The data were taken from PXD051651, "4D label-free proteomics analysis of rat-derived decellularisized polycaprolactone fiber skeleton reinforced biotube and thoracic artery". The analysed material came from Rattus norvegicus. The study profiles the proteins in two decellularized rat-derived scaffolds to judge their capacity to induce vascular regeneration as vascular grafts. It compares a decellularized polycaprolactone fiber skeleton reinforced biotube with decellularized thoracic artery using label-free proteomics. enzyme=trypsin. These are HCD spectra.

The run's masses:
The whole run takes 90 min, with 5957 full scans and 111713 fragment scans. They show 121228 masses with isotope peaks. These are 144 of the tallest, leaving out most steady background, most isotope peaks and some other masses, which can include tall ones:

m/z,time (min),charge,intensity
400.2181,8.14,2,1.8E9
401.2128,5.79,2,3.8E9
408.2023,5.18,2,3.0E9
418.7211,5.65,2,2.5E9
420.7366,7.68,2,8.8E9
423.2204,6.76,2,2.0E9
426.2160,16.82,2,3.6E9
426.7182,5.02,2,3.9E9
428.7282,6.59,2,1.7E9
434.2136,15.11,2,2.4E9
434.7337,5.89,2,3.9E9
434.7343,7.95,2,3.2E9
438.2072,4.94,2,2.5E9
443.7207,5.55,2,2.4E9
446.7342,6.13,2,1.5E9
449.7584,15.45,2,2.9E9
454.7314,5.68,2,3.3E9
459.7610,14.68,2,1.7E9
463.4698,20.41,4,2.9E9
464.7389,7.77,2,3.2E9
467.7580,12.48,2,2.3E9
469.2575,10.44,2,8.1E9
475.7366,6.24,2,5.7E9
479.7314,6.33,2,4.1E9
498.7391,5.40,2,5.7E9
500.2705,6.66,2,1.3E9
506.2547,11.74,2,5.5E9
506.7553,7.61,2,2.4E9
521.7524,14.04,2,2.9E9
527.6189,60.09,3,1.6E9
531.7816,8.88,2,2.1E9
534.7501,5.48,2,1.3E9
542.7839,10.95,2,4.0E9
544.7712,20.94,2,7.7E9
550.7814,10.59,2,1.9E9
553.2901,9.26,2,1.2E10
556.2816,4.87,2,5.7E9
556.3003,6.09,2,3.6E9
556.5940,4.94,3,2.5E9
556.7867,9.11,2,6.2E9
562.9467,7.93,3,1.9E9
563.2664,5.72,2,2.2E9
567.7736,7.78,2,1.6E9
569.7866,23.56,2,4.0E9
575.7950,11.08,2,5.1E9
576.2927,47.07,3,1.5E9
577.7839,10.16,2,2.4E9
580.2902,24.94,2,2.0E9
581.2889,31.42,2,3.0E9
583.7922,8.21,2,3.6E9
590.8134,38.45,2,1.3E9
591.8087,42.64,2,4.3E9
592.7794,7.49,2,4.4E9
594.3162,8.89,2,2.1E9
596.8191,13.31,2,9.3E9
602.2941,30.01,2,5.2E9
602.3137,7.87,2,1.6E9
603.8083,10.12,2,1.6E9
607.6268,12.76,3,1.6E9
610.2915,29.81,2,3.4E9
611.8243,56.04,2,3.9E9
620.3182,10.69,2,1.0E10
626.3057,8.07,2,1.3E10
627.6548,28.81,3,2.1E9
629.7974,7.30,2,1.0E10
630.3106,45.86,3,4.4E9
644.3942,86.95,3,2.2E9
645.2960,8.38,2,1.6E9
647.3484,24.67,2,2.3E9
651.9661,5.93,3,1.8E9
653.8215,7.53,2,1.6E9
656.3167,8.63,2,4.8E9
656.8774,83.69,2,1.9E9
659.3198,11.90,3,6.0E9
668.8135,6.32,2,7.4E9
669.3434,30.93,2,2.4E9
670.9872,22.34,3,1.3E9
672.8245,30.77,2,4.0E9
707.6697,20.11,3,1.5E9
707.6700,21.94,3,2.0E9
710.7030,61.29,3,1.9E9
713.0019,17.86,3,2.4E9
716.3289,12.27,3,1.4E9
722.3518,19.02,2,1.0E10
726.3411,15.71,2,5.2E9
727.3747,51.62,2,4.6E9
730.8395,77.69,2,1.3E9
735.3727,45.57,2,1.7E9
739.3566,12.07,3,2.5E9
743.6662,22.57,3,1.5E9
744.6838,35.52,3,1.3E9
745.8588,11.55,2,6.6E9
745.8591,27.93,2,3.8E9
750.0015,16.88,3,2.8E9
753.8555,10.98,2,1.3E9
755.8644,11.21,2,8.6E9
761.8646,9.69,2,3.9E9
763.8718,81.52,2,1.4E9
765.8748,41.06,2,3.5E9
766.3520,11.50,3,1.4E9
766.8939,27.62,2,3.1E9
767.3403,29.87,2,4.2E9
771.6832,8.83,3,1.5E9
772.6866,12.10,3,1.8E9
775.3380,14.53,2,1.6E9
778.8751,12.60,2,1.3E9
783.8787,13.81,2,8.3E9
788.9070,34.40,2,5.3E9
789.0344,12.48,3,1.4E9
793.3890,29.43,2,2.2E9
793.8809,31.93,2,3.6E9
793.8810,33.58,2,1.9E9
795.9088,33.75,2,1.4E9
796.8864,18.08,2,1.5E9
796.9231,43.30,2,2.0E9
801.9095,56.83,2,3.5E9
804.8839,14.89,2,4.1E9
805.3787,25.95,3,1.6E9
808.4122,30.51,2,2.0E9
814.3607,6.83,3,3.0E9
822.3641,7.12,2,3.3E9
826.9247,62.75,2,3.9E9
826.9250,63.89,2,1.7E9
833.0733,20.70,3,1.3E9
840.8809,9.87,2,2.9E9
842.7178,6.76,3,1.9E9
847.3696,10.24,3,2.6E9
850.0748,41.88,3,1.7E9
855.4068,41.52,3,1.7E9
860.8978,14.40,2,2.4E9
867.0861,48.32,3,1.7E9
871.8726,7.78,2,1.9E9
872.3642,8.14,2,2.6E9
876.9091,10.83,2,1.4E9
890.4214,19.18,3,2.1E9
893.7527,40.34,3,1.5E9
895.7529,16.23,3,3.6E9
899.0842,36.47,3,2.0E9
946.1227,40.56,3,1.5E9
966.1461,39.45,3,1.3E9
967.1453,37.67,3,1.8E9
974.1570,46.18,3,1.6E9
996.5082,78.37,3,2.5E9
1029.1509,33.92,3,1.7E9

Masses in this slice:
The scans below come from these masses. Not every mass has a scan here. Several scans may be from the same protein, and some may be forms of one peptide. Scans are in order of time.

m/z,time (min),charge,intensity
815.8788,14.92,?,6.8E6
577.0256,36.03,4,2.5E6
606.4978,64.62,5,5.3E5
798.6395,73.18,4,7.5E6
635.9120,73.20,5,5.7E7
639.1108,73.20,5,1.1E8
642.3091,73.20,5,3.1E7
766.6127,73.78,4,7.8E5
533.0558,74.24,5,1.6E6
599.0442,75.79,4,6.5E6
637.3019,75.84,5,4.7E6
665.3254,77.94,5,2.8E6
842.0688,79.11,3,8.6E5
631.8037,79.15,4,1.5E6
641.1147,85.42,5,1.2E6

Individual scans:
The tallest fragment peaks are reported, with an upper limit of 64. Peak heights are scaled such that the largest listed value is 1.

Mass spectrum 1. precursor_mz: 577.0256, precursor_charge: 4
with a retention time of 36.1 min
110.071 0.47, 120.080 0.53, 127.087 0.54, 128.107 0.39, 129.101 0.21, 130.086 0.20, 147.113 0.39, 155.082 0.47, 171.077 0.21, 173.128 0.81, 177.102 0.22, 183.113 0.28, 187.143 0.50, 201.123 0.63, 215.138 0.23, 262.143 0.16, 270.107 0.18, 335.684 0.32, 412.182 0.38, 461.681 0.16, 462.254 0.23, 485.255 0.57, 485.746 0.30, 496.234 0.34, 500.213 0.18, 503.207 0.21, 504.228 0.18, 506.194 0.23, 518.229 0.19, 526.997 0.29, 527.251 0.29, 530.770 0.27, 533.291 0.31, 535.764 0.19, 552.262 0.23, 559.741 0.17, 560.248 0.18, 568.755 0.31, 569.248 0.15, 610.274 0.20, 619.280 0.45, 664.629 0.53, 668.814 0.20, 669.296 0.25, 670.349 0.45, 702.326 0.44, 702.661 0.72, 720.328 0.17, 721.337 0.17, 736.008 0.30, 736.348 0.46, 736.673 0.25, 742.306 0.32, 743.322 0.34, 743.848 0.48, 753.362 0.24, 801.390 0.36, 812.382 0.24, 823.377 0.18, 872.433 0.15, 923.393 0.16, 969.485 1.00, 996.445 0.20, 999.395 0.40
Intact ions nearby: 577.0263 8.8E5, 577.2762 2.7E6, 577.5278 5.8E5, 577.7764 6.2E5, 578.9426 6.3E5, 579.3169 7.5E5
Possible sequences:
- VTLAC[Carbamidomethyl]HHPGDFTPAMHASLDK [very high]
Fragment ions: 110.071 immonium H, 120.080 immonium F, 127.087 internal PG-CO, 129.101 y1-H2O, 130.086 y1-NH3, 147.113 y1, 155.082 internal PG, 173.128 a2, 183.113 b2-H2O, 187.143 internal TL-CO, 201.123 b2, 215.138 internal TL, 262.143 y2, 270.107 internal PGD, 335.684 y6(2+), 462.254 y4, 496.234 y14(3+), 506.194 internal AC[Carbamidomethyl]HH, 526.997 y19(4+), 527.251 y10-NH3(2+), 533.291 y5, 535.764 y10(2+), 552.262 y20(4+), 664.629 y18(3+), 668.814 b12(2+), 670.349 y6, 702.326 y19(3+), 702.661 y19(3+) isotope, 720.328 b20(3+), 736.008 y20(3+), 736.348 y20(3+) isotope, 743.848 y14(2+), 801.390 y7, 812.382 y15(2+), 872.433 y8, 969.485 y9, 996.445 y18(2+)

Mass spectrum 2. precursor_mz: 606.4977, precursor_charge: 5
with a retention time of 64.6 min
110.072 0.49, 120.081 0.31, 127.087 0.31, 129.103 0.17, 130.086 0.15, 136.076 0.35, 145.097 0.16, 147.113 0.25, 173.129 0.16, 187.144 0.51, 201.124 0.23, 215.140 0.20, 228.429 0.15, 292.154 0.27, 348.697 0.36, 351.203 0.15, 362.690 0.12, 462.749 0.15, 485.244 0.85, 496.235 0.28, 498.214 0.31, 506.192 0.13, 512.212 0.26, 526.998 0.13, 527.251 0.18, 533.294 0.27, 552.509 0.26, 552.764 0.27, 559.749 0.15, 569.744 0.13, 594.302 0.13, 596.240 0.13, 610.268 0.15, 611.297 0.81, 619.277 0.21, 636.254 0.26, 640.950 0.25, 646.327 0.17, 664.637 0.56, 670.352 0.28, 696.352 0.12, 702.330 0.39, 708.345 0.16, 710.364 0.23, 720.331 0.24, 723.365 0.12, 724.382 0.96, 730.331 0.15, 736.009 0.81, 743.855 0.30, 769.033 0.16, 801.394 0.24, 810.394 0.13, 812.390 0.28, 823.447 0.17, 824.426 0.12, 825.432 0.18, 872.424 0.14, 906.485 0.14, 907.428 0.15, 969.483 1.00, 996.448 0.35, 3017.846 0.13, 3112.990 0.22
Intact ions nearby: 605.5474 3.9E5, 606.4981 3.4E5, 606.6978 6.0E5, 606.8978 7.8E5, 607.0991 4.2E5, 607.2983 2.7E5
Compared with scan 1, this peptide measures about 723.38 Da heavier. Recurring here: that scan's y9, y14(2+), y14(3+), y15(2+), y18(2+), y18(3+), y19(3+) and y20(3+).
Possible sequences:
- LSHC[Carbamidomethyl]LLVTLAC[Carbamidomethyl]HHPGDFTPAMHASLDK [very high]
Fragment ions: 110.072 immonium H, 120.081 immonium F, 129.103 y1-H2O, 130.086 y1-NH3, 147.113 y1, 173.129 a2, 187.144 internal TL-CO, 201.124 b2, 215.140 internal TL, 362.690 b6(2+), 462.749 b8(2+), 485.244 y9(2+), 496.235 y14(3+), 498.214 b4, 506.192 internal AC[Carbamidomethyl]HH, 527.251 y10-NH3(2+), 533.294 y5, 611.297 b5, 640.950 y17(3+), 664.637 y18(3+), 670.352 y6, 702.330 y19(3+), 724.382 b6, 736.009 y20(3+), 743.855 y14(2+), 769.033 y21(3+), 801.394 y7, 812.390 y15(2+), 823.447 b7, 872.424 y8, 906.485 b8-H2O, 969.483 y9, 996.448 y18(2+)

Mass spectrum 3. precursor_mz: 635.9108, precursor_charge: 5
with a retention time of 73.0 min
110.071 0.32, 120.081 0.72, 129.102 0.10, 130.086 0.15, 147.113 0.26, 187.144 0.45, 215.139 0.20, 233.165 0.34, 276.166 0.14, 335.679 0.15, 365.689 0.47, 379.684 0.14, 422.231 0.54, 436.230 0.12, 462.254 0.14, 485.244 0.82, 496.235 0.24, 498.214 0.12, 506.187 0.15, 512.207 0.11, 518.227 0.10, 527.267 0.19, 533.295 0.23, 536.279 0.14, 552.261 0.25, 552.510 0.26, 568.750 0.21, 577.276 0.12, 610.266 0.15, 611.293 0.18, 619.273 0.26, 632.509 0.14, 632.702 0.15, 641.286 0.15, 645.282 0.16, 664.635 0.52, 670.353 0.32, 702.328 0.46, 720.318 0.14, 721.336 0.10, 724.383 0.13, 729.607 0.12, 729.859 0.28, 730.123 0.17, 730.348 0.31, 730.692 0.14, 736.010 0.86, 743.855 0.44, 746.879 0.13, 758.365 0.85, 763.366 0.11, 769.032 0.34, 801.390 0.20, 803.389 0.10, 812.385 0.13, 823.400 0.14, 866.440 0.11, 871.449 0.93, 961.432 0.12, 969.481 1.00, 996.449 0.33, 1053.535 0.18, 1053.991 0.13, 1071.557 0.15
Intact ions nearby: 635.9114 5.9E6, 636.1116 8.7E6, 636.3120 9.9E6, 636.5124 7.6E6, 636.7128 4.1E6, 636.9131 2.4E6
Against scan 2, the neutral mass is about 147.07 Da heavier. Shared peaks include scan 2's y14(2+), y14(3+), y15(2+), y18(2+), y18(3+), y19(3+), y20(3+) and y21(3+). Moved by the same mass, divided by the ion's charge: that scan's b4 to 645.282 (b5 here), b5 to 758.365 (b6 here), b6 to 871.449 (b7 here), b6(2+) to 436.230 (b7(2+) here), b8(2+) to 536.279 (b9(2+) here).
Possible sequences:
- FLSHC[Carbamidomethyl]LLVTLAC[Carbamidomethyl]HHPGDFTPAMHASLDK [very high]
Fragment ions: 110.071 immonium H, 120.081 immonium F, 129.102 y1-H2O, 130.086 y1-NH3, 147.113 y1, 187.144 internal TL-CO, 215.139 internal TL, 233.165 a2, 335.679 y6(2+), 379.684 b6(2+), 436.230 b7(2+), 462.254 y4, 485.244 b4, 496.235 y14(3+), 498.214 internal LSHC[Carbamidomethyl], 518.227 internal PGDFT, 533.295 y5, 536.279 b9(2+), 632.509 precursor-NH3(5+), 645.282 b5, 664.635 y18(3+), 670.353 y6, 702.328 y19(3+), 736.010 y20(3+), 743.855 y14(2+), 758.365 b6, 769.032 y21(3+), 801.390 y7, 803.389 y15-H2O(2+), 812.385 y15(2+), 871.449 b7, 969.481 y9, 996.449 y18(2+), 1071.557 b9

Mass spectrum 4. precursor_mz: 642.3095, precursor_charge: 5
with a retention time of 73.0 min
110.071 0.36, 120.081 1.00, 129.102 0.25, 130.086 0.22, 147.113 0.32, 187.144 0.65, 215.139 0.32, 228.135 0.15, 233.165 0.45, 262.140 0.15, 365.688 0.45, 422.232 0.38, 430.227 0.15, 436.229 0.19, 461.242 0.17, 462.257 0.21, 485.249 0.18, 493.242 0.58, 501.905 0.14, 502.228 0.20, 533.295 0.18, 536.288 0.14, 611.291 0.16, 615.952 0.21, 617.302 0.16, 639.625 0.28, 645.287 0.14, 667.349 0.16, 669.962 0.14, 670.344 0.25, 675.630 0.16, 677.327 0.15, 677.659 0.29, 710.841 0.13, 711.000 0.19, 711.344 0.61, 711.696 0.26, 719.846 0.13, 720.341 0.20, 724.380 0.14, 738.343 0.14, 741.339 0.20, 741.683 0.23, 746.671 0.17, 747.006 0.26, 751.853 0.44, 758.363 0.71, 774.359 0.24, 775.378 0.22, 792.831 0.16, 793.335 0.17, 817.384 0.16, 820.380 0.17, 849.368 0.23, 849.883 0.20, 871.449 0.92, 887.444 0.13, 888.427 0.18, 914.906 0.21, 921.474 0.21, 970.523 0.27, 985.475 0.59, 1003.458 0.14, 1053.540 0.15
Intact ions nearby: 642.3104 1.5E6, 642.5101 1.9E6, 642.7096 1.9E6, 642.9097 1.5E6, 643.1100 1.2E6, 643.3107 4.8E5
Possible sequences:
- FLSHC[Carbamidomethyl]LLVTLAC[Carbamidomethyl]HHPGDFTPAM[Dioxidation]HASLDK [very low]
Fragment ions: 110.071 immonium H, 120.081 immonium F, 129.102 y1-H2O, 130.086 y1-NH3, 147.113 y1, 233.165 a2, 262.140 y2, 436.229 b7(2+), 462.257 y4, 485.249 b4, 533.295 y5, 536.288 b9(2+), 645.287 b5, 670.344 y6, 746.671 y20(3+), 747.006 y20(3+) isotope, 758.363 b6, 817.384 y22(3+), 871.449 b7, 970.523 b8, 1053.540 b9-H2O

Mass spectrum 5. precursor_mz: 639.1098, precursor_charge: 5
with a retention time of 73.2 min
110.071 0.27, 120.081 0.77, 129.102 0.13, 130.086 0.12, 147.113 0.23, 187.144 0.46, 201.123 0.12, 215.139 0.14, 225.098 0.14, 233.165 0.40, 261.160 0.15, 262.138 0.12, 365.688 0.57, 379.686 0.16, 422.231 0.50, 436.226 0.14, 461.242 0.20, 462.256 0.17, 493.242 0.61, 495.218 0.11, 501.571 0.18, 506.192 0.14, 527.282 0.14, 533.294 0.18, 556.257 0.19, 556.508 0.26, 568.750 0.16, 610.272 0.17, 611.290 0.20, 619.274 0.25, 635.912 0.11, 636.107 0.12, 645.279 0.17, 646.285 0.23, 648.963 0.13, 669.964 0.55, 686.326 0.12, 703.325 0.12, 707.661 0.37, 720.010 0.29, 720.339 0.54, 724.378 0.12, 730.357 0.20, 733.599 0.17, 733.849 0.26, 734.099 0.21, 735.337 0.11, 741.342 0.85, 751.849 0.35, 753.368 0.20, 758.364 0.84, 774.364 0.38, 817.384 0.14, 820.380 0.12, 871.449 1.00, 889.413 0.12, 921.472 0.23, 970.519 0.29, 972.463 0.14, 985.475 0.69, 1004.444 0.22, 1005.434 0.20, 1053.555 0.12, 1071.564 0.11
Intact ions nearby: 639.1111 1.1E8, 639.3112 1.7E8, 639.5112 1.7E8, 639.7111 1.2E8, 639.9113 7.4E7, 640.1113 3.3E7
Against scan 3, the neutral mass is about 15.99 Da heavier. Recurring here: that scan's b6, b6(2+), b7, b7(2+), b9, y1, y4 and y5. Shifted by that mass, divided by the ion's charge: scan 3's y7 to 817.384, y9 to 985.475, y14(2+) to 751.849, y14(3+) to 501.571, y15(2+) to 820.380.
Possible sequences:
- FLSHC[Carbamidomethyl]LLVTLAC[Carbamidomethyl]HHPGDFTPAM[Oxidation]HASLDK [very high]
Fragment ions: 110.071 immonium H, 120.081 immonium F, 129.102 y1-H2O, 130.086 y1-NH3, 147.113 y1, 187.144 internal TL-CO, 201.123 internal LS, 215.139 internal TL, 225.098 internal SH, 233.165 a2, 261.160 b2, 262.138 y2, 379.686 b6(2+), 436.226 b7(2+), 461.242 y9-CH4SO(2+), 462.256 y4, 493.242 y9(2+), 501.571 y14(3+), 506.192 internal AC[Carbamidomethyl]HH, 527.282 b9-H2O(2+), 533.294 y5, 645.279 b5, 646.285 y17(3+), 669.964 y18(3+), 703.325 y13(2+), 707.661 y19(3+), 741.342 y20(3+), 751.849 y14(2+), 758.364 b6, 774.364 y21(3+), 817.384 y7, 820.380 y15(2+), 871.449 b7, 921.472 y9-CH4SO, 970.519 b8, 985.475 y9, 1004.444 y18(2+), 1053.555 b9-H2O, 1071.564 b9

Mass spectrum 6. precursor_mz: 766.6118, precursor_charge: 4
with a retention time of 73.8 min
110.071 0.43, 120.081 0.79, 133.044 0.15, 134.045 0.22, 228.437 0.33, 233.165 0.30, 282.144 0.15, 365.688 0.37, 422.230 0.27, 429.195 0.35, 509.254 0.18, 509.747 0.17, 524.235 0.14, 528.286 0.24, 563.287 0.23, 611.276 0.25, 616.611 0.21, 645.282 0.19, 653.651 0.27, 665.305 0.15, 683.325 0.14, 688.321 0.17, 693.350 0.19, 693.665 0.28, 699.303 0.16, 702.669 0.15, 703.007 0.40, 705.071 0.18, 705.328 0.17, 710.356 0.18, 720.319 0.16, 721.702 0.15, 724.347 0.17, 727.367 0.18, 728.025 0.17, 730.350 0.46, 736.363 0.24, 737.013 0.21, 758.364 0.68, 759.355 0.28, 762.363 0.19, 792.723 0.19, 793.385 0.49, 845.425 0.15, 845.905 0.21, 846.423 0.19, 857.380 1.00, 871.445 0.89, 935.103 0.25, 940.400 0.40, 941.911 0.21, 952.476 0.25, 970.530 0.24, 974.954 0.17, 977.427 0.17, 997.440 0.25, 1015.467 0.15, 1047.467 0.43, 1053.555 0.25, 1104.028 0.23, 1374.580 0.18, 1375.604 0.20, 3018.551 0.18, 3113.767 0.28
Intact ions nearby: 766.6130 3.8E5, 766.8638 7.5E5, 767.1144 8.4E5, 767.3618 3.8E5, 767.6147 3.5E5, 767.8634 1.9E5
Compared with scan 5, this peptide measures about 128.09 Da lighter. The peaks in common include scan 5's b5, b6, b7 and b8. Shifted by that mass, divided by the ion's charge: that scan's y2 to 134.045 (y1 here), y9 to 857.380 (y8 here), y9(2+) to 429.195 (y8(2+) here), y18(2+) to 940.400 (y17(2+) here).
Possible sequences:
- FLSHC[Carbamidomethyl]LLVTLAC[Carbamidomethyl]HHPGDFTPAM[Oxidation]HASLD [moderate]
- FLSHC[Carbamidomethyl]LLVTLAC[Carbamidomethyl]HHPGDFTP[Oxidation]AMHASLD [very low]
Too few site-determining ions to place the modification firmly.
Fragment ions for the leading candidate: 110.071 immonium H, 120.081 immonium F, 133.044 immonium C(cam), 134.045 y1, 233.165 a2, 429.195 y8(2+), 645.282 b5, 653.651 b17(3+), 702.669 b18(3+), 736.363 b19(3+), 758.364 b6, 762.363 precursor-NH3(4+), 793.385 y8-CH4SO, 845.425 b14(2+), 857.380 y8, 871.445 b7, 935.103 y25(3+), 940.400 y17(2+), 970.530 b8, 1015.467 y19-CH4SO(2+), 1047.467 y19(2+), 1053.555 b9-H2O, 1104.028 b19(2+), 1374.580 y13

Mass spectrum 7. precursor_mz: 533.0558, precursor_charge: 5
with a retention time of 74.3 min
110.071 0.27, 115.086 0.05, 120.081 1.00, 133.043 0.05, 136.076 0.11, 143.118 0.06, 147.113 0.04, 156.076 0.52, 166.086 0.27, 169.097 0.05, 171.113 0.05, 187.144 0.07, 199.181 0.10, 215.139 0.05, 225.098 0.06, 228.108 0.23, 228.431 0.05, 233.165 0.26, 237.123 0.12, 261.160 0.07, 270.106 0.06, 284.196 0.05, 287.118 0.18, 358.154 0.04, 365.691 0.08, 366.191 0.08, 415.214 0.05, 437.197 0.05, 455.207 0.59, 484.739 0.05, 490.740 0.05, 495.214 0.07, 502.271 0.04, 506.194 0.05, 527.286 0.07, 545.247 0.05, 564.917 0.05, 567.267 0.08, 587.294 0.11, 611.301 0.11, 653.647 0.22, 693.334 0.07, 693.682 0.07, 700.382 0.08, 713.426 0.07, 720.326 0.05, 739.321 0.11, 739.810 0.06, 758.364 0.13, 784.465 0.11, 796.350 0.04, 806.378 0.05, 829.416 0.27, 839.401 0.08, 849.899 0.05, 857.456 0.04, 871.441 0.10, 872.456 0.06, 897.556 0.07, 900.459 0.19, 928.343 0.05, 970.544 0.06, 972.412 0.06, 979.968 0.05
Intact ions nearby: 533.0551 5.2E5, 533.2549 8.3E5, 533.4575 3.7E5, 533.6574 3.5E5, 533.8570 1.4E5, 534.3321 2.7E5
Relative to scan 3, the neutral mass is about 514.28 Da lighter. Recurring here: scan 3's b6 and b7. Moved by the same mass, divided by the ion's charge: that scan's y6 to 156.076 (y1 here), y7 to 287.118 (y2 here), y9 to 455.207 (y4 here), y18(2+) to 739.321 (y13(2+) here).
Possible sequences:
- FLSHC[Carbamidomethyl]LLVTLAC[Carbamidomethyl]HHPGDFTPAMH [high]
Fragment ions: 110.071 immonium H, 120.081 immonium F, 133.043 immonium C(cam), 156.076 y1, 169.097 internal PA, 187.144 internal TL-CO, 215.139 internal TL, 225.098 internal SH, 228.108 y4(2+), 233.165 a2, 261.160 b2, 270.106 internal PGD, 287.118 y2, 358.154 y3, 437.197 y4-H2O, 455.207 y4, 506.194 internal AC[Carbamidomethyl]HH, 527.286 b9-H2O(2+), 653.647 b17(3+), 739.321 y13(2+), 758.364 b6, 871.441 b7, 972.412 y9, 979.968 b17(2+)

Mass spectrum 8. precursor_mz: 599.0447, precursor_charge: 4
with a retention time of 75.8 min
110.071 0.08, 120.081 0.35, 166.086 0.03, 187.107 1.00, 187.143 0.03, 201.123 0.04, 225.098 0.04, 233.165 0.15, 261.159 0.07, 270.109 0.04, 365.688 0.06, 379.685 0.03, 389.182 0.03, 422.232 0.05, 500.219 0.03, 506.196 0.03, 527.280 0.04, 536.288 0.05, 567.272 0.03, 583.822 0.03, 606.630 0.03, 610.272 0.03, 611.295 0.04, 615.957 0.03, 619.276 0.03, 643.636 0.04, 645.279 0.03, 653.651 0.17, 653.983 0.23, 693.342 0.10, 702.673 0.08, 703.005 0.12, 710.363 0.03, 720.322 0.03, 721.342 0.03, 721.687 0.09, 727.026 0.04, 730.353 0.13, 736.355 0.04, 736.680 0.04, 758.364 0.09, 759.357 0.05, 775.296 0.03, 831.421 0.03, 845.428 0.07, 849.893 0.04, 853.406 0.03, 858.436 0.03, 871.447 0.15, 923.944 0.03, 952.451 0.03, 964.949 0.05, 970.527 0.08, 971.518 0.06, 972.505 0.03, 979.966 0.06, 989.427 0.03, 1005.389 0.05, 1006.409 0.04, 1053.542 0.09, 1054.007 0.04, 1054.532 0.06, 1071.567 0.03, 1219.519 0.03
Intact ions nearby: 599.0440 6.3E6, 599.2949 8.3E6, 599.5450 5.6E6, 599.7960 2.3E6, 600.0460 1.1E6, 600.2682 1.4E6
Against scan 7, the neutral mass is about 268.09 Da lighter. Shared peaks include that scan's b2, b6, b7, b17(2+) and b17(3+). Moved by the same mass: that scan's y4 to 187.107 (y2 here).
Possible sequences:
- FLSHC[Carbamidomethyl]LLVTLAC[Carbamidomethyl]HHPGDFTPA [very high]
Fragment ions: 110.071 immonium H, 120.081 immonium F, 187.107 y2, 201.123 internal LS, 225.098 internal SH, 233.165 a2, 261.159 b2, 270.109 internal PGD, 379.685 b6(2+), 506.196 internal AC[Carbamidomethyl]HH, 527.280 b9-H2O(2+), 536.288 b9(2+), 583.822 b10-H2O(2+), 645.279 b5, 653.651 b17(3+), 653.983 b17(3+) isotope, 702.673 b18(3+), 703.005 b18(3+) isotope, 736.355 b19(3+), 758.364 b6, 845.428 b14(2+), 871.447 b7, 970.527 b8, 979.966 b17(2+), 1053.542 b9-H2O, 1071.567 b9

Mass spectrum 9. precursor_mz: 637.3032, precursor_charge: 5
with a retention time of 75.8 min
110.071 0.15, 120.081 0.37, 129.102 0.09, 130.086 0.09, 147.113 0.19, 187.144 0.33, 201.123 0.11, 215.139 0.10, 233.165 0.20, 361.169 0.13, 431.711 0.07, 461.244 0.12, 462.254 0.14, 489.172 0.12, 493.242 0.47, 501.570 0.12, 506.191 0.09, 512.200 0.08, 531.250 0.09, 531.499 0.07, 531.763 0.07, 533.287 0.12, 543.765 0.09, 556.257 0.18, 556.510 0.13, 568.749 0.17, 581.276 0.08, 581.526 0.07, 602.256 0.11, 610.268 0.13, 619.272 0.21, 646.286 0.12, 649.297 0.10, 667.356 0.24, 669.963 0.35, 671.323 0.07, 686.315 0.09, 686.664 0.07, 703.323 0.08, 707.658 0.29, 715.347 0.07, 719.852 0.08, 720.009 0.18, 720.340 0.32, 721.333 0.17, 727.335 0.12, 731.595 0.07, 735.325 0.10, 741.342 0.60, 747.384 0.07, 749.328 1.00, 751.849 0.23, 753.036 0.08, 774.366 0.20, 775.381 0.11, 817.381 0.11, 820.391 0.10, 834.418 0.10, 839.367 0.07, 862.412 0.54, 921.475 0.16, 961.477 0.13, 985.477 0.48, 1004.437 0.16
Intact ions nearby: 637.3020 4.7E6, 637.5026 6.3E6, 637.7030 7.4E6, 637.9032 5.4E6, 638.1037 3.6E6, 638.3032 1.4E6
Against scan 5, the neutral mass is about 9.03 Da lighter. Shared peaks include that scan's y14(2+), y14(3+), y17(3+), y18(2+), y18(3+), y19(3+), y20(3+) and y21(3+). Shifted by that mass, divided by the ion's charge: that scan's b6 to 749.328, b7 to 862.412, b7(2+) to 431.711, b8 to 961.477.
Possible sequences:
- FLSHC[Trioxidation]LLVTLAC[Carbamidomethyl]HHPGDFTPAM[Oxidation]HASLDK [moderate]
- FLSHC[Trioxidation]LLVTLAC[Carbamidomethyl]HHPGDFTP[Oxidation]AMHASLDK [very low]
Too few site-determining ions to place the modification firmly.
Fragment ions for the leading candidate: 110.071 immonium H, 120.081 immonium F, 129.102 y1-H2O, 130.086 y1-NH3, 147.113 y1, 187.144 internal TL-CO, 201.123 internal LS, 215.139 internal TL, 233.165 a2, 431.711 b7(2+), 461.244 y9-CH4SO(2+), 462.254 y4, 489.172 internal LSHC[Trioxidation], 493.242 y9(2+), 501.570 y14(3+), 506.191 internal AC[Carbamidomethyl]HH, 531.763 b9(2+), 533.287 y5, 543.765 y10(2+), 646.286 y17(3+), 669.963 y18(3+), 671.323 y13-CH4SO(2+), 703.323 y13(2+), 707.658 y19(3+), 719.852 y14-CH4SO(2+), 721.333 a6, 741.342 y20(3+), 749.328 b6, 751.849 y14(2+), 774.366 y21(3+), 817.381 y7, 834.418 a7, 862.412 b7, 921.475 y9-CH4SO, 961.477 b8, 985.477 y9, 1004.437 y18(2+)

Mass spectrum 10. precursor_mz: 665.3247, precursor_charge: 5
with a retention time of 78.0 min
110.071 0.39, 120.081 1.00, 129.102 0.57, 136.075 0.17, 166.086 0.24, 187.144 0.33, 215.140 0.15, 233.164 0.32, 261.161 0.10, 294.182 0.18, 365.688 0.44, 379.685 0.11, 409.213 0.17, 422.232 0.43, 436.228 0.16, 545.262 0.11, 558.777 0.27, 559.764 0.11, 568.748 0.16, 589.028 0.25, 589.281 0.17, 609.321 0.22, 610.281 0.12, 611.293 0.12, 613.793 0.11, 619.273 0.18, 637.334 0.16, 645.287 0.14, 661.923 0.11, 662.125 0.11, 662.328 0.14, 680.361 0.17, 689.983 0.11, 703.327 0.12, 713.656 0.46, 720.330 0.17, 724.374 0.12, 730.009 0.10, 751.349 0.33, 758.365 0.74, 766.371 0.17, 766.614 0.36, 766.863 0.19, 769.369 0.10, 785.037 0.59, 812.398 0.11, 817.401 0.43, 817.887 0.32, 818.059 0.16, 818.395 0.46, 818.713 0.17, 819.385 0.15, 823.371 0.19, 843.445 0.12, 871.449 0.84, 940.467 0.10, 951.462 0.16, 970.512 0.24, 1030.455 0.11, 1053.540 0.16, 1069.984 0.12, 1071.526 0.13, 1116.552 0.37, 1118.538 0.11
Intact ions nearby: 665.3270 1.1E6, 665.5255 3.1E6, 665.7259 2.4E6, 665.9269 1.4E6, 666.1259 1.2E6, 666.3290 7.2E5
Compared with scan 3, the neutral mass is about 147.07 Da heavier. The peaks in common include that scan's b5, b6, b6(2+), b7 and b7(2+). Shifted by that mass, divided by the ion's charge: that scan's y1 to 294.182 (y2 here), y4 to 609.321 (y5 here), y5 to 680.361 (y6 here), y9 to 1116.552 (y10 here), y14(2+) to 817.401 (y15(2+) here).
Possible sequences:
- FLSHC[Carbamidomethyl]LLVTLAC[Carbamidomethyl]HHPGDFTPAMHASLDKF [very high]
Fragment ions: 110.071 immonium H, 120.081 immonium F, 166.086 y1, 187.144 internal TL-CO, 215.140 internal TL, 233.164 a2, 261.161 b2, 294.182 y2, 379.685 b6(2+), 409.213 y3, 436.228 b7(2+), 545.262 y15(3+), 558.777 y10(2+), 609.321 y5, 645.287 b5, 661.923 precursor-NH3(5+), 662.125 precursor-NH3(5+) isotope, 662.328 precursor-NH3(5+) 2nd isotope, 680.361 y6, 689.983 y18(3+), 713.656 y19(3+), 751.349 y20(3+), 758.365 b6, 785.037 y21(3+), 817.401 y15(2+), 818.059 y22(3+), 871.449 b7, 970.512 b8, 1053.540 b9-H2O, 1069.984 y19(2+), 1116.552 y10

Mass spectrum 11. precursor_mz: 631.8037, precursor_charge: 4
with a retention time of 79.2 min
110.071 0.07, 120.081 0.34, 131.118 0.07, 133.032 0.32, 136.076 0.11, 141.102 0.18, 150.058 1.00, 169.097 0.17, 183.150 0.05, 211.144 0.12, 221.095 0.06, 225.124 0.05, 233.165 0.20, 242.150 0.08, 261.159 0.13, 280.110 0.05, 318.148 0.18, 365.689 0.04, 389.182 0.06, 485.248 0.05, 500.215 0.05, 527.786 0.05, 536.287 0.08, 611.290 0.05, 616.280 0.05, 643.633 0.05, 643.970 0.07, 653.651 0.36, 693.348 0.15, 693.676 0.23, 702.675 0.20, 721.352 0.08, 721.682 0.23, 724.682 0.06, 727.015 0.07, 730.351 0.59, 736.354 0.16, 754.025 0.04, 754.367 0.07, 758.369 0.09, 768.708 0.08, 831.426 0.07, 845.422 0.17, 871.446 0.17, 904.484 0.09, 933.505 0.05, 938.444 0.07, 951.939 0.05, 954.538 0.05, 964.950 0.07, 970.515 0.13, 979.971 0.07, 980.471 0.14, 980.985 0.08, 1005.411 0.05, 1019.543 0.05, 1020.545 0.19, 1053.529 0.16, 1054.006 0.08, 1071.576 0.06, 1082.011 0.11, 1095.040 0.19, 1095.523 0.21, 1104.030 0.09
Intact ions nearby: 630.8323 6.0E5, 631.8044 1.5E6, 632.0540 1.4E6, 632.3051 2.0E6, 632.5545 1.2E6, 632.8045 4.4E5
Against scan 8, this peptide measures about 131.04 Da heavier. Recurring here: scan 8's b8, b9, b9(2+), b14(2+), b17(2+), b17(3+), b18(3+) and b19(3+). Shifted by that mass: scan 8's y2 to 318.148 (y3 here).
Possible sequences:
- FLSHC[Carbamidomethyl]LLVTLAC[Carbamidomethyl]HHPGDFTPAM [very high]
Fragment ions: 110.071 immonium H, 120.081 immonium F, 141.102 internal PA-CO, 150.058 y1, 169.097 internal PA, 221.095 y2, 233.165 a2, 261.159 b2, 318.148 y3, 485.248 b4, 536.287 b9(2+), 653.651 b17(3+), 702.675 b18(3+), 736.354 b19(3+), 758.369 b6, 768.708 b20(3+), 845.422 b14(2+), 871.446 b7, 970.515 b8, 979.971 b17(2+), 980.471 b17(2+) isotope, 1071.576 b9, 1104.030 b19(2+)

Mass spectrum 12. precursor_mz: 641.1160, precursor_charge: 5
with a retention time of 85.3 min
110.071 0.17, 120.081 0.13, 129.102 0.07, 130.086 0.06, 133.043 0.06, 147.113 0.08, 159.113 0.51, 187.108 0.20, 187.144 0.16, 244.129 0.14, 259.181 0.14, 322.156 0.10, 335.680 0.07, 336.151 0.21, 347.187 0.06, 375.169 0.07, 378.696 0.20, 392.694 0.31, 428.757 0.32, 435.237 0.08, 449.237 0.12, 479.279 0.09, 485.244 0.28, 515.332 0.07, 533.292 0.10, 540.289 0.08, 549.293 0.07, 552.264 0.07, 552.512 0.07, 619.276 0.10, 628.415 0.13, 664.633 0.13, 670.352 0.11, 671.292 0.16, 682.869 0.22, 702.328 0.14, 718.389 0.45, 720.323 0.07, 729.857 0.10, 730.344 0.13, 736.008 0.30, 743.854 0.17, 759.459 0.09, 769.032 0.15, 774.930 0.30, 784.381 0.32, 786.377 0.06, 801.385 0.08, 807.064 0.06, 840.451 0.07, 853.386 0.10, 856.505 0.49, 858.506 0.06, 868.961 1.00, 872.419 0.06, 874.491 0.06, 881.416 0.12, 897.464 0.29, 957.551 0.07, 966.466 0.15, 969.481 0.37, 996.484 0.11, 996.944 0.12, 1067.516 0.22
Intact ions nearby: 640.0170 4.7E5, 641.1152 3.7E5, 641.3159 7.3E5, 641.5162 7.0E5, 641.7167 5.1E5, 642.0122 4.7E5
Possible sequences:
- [Delta:H(2)C(2)]-FLSHC[Carbamidomethyl]LLVTLAC[Carbamidomethyl]HHPGDFTPAMHASLDK [very low]
Fragment ions: 110.071 immonium H, 120.081 immonium F, 129.102 y1-H2O, 130.086 y1-NH3, 133.043 immonium C(cam), 147.113 y1, 244.129 y2-H2O, 259.181 a2, 335.680 y6(2+), 336.151 b5(2+), 392.694 b6(2+), 449.237 b7(2+), 485.244 y9(2+), 533.292 y5, 540.289 b9-H2O(2+), 549.293 b9(2+), 664.633 y18(3+), 670.352 y6, 671.292 b5, 702.328 y19(3+), 736.008 y20(3+), 743.854 y14(2+), 769.032 y21(3+), 784.381 b6, 801.385 y7, 897.464 b7, 969.481 y9

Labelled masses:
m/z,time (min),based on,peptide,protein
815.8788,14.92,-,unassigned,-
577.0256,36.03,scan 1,VTLAC[Carbamidomethyl]HHPGDFTPAMHASLDK,Hba1 (or a close relative)
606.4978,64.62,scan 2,LSHC[Carbamidomethyl]LLVTLAC[Carbamidomethyl]HHPGDFTPAMHASLDK,Hba1 (or a close relative)
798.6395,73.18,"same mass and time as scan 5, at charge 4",FLSHC[Carbamidomethyl]LLVTLAC[Carbamidomethyl]HHPGDFTPAM[Oxidation]HASLDK,Hba1 (or a close relative)
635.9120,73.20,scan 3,FLSHC[Carbamidomethyl]LLVTLAC[Carbamidomethyl]HHPGDFTPAMHASLDK,Hba1 (or a close relative)
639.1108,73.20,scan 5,FLSHC[Carbamidomethyl]LLVTLAC[Carbamidomethyl]HHPGDFTPAM[Oxidation]HASLDK,Hba1 (or a close relative)
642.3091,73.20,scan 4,FLSHC[Carbamidomethyl]LLVTLAC[Carbamidomethyl]HHPGDFTPAM[Dioxidation]HASLDK (only a guess),"Hba1 (or a close relative), if the peptide is right"
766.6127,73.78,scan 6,FLSHC[Carbamidomethyl]LLVTLAC[Carbamidomethyl]HHPGDFTPAM[Oxidation]HASLD (site uncertain),Hba1 (or a close relative)
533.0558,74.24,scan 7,FLSHC[Carbamidomethyl]LLVTLAC[Carbamidomethyl]HHPGDFTPAMH,Hba1 (or a close relative)
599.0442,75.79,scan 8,FLSHC[Carbamidomethyl]LLVTLAC[Carbamidomethyl]HHPGDFTPA,Hba1 (or a close relative)
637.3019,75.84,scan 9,FLSHC[Trioxidation]LLVTLAC[Carbamidomethyl]HHPGDFTPAM[Oxidation]HASLDK (uncertain),"Hba1 (or a close relative), if the peptide is right"
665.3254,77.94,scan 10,FLSHC[Carbamidomethyl]LLVTLAC[Carbamidomethyl]HHPGDFTPAMHASLDKF,Hba1 (or a close relative)
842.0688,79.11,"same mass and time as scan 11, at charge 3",FLSHC[Carbamidomethyl]LLVTLAC[Carbamidomethyl]HHPGDFTPAM,Hba1 (or a close relative)
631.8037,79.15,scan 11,FLSHC[Carbamidomethyl]LLVTLAC[Carbamidomethyl]HHPGDFTPAM,Hba1 (or a close relative)
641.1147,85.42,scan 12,[Delta:H(2)C(2)]-FLSHC[Carbamidomethyl]LLVTLAC[Carbamidomethyl]HHPGDFTPAMHASLDK (only a guess),"Hba1 (or a close relative), if the peptide is right"

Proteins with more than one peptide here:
- Scans 1, 2, 3, 5, 6, 7, 8, 10 and 11: 8 peptides of Hemoglobin subunit alpha-1/2 (Hba1, P01946). These scans cover residues 101-129 of its 142 residues. Scans 4, 9 and 12 may belong here too.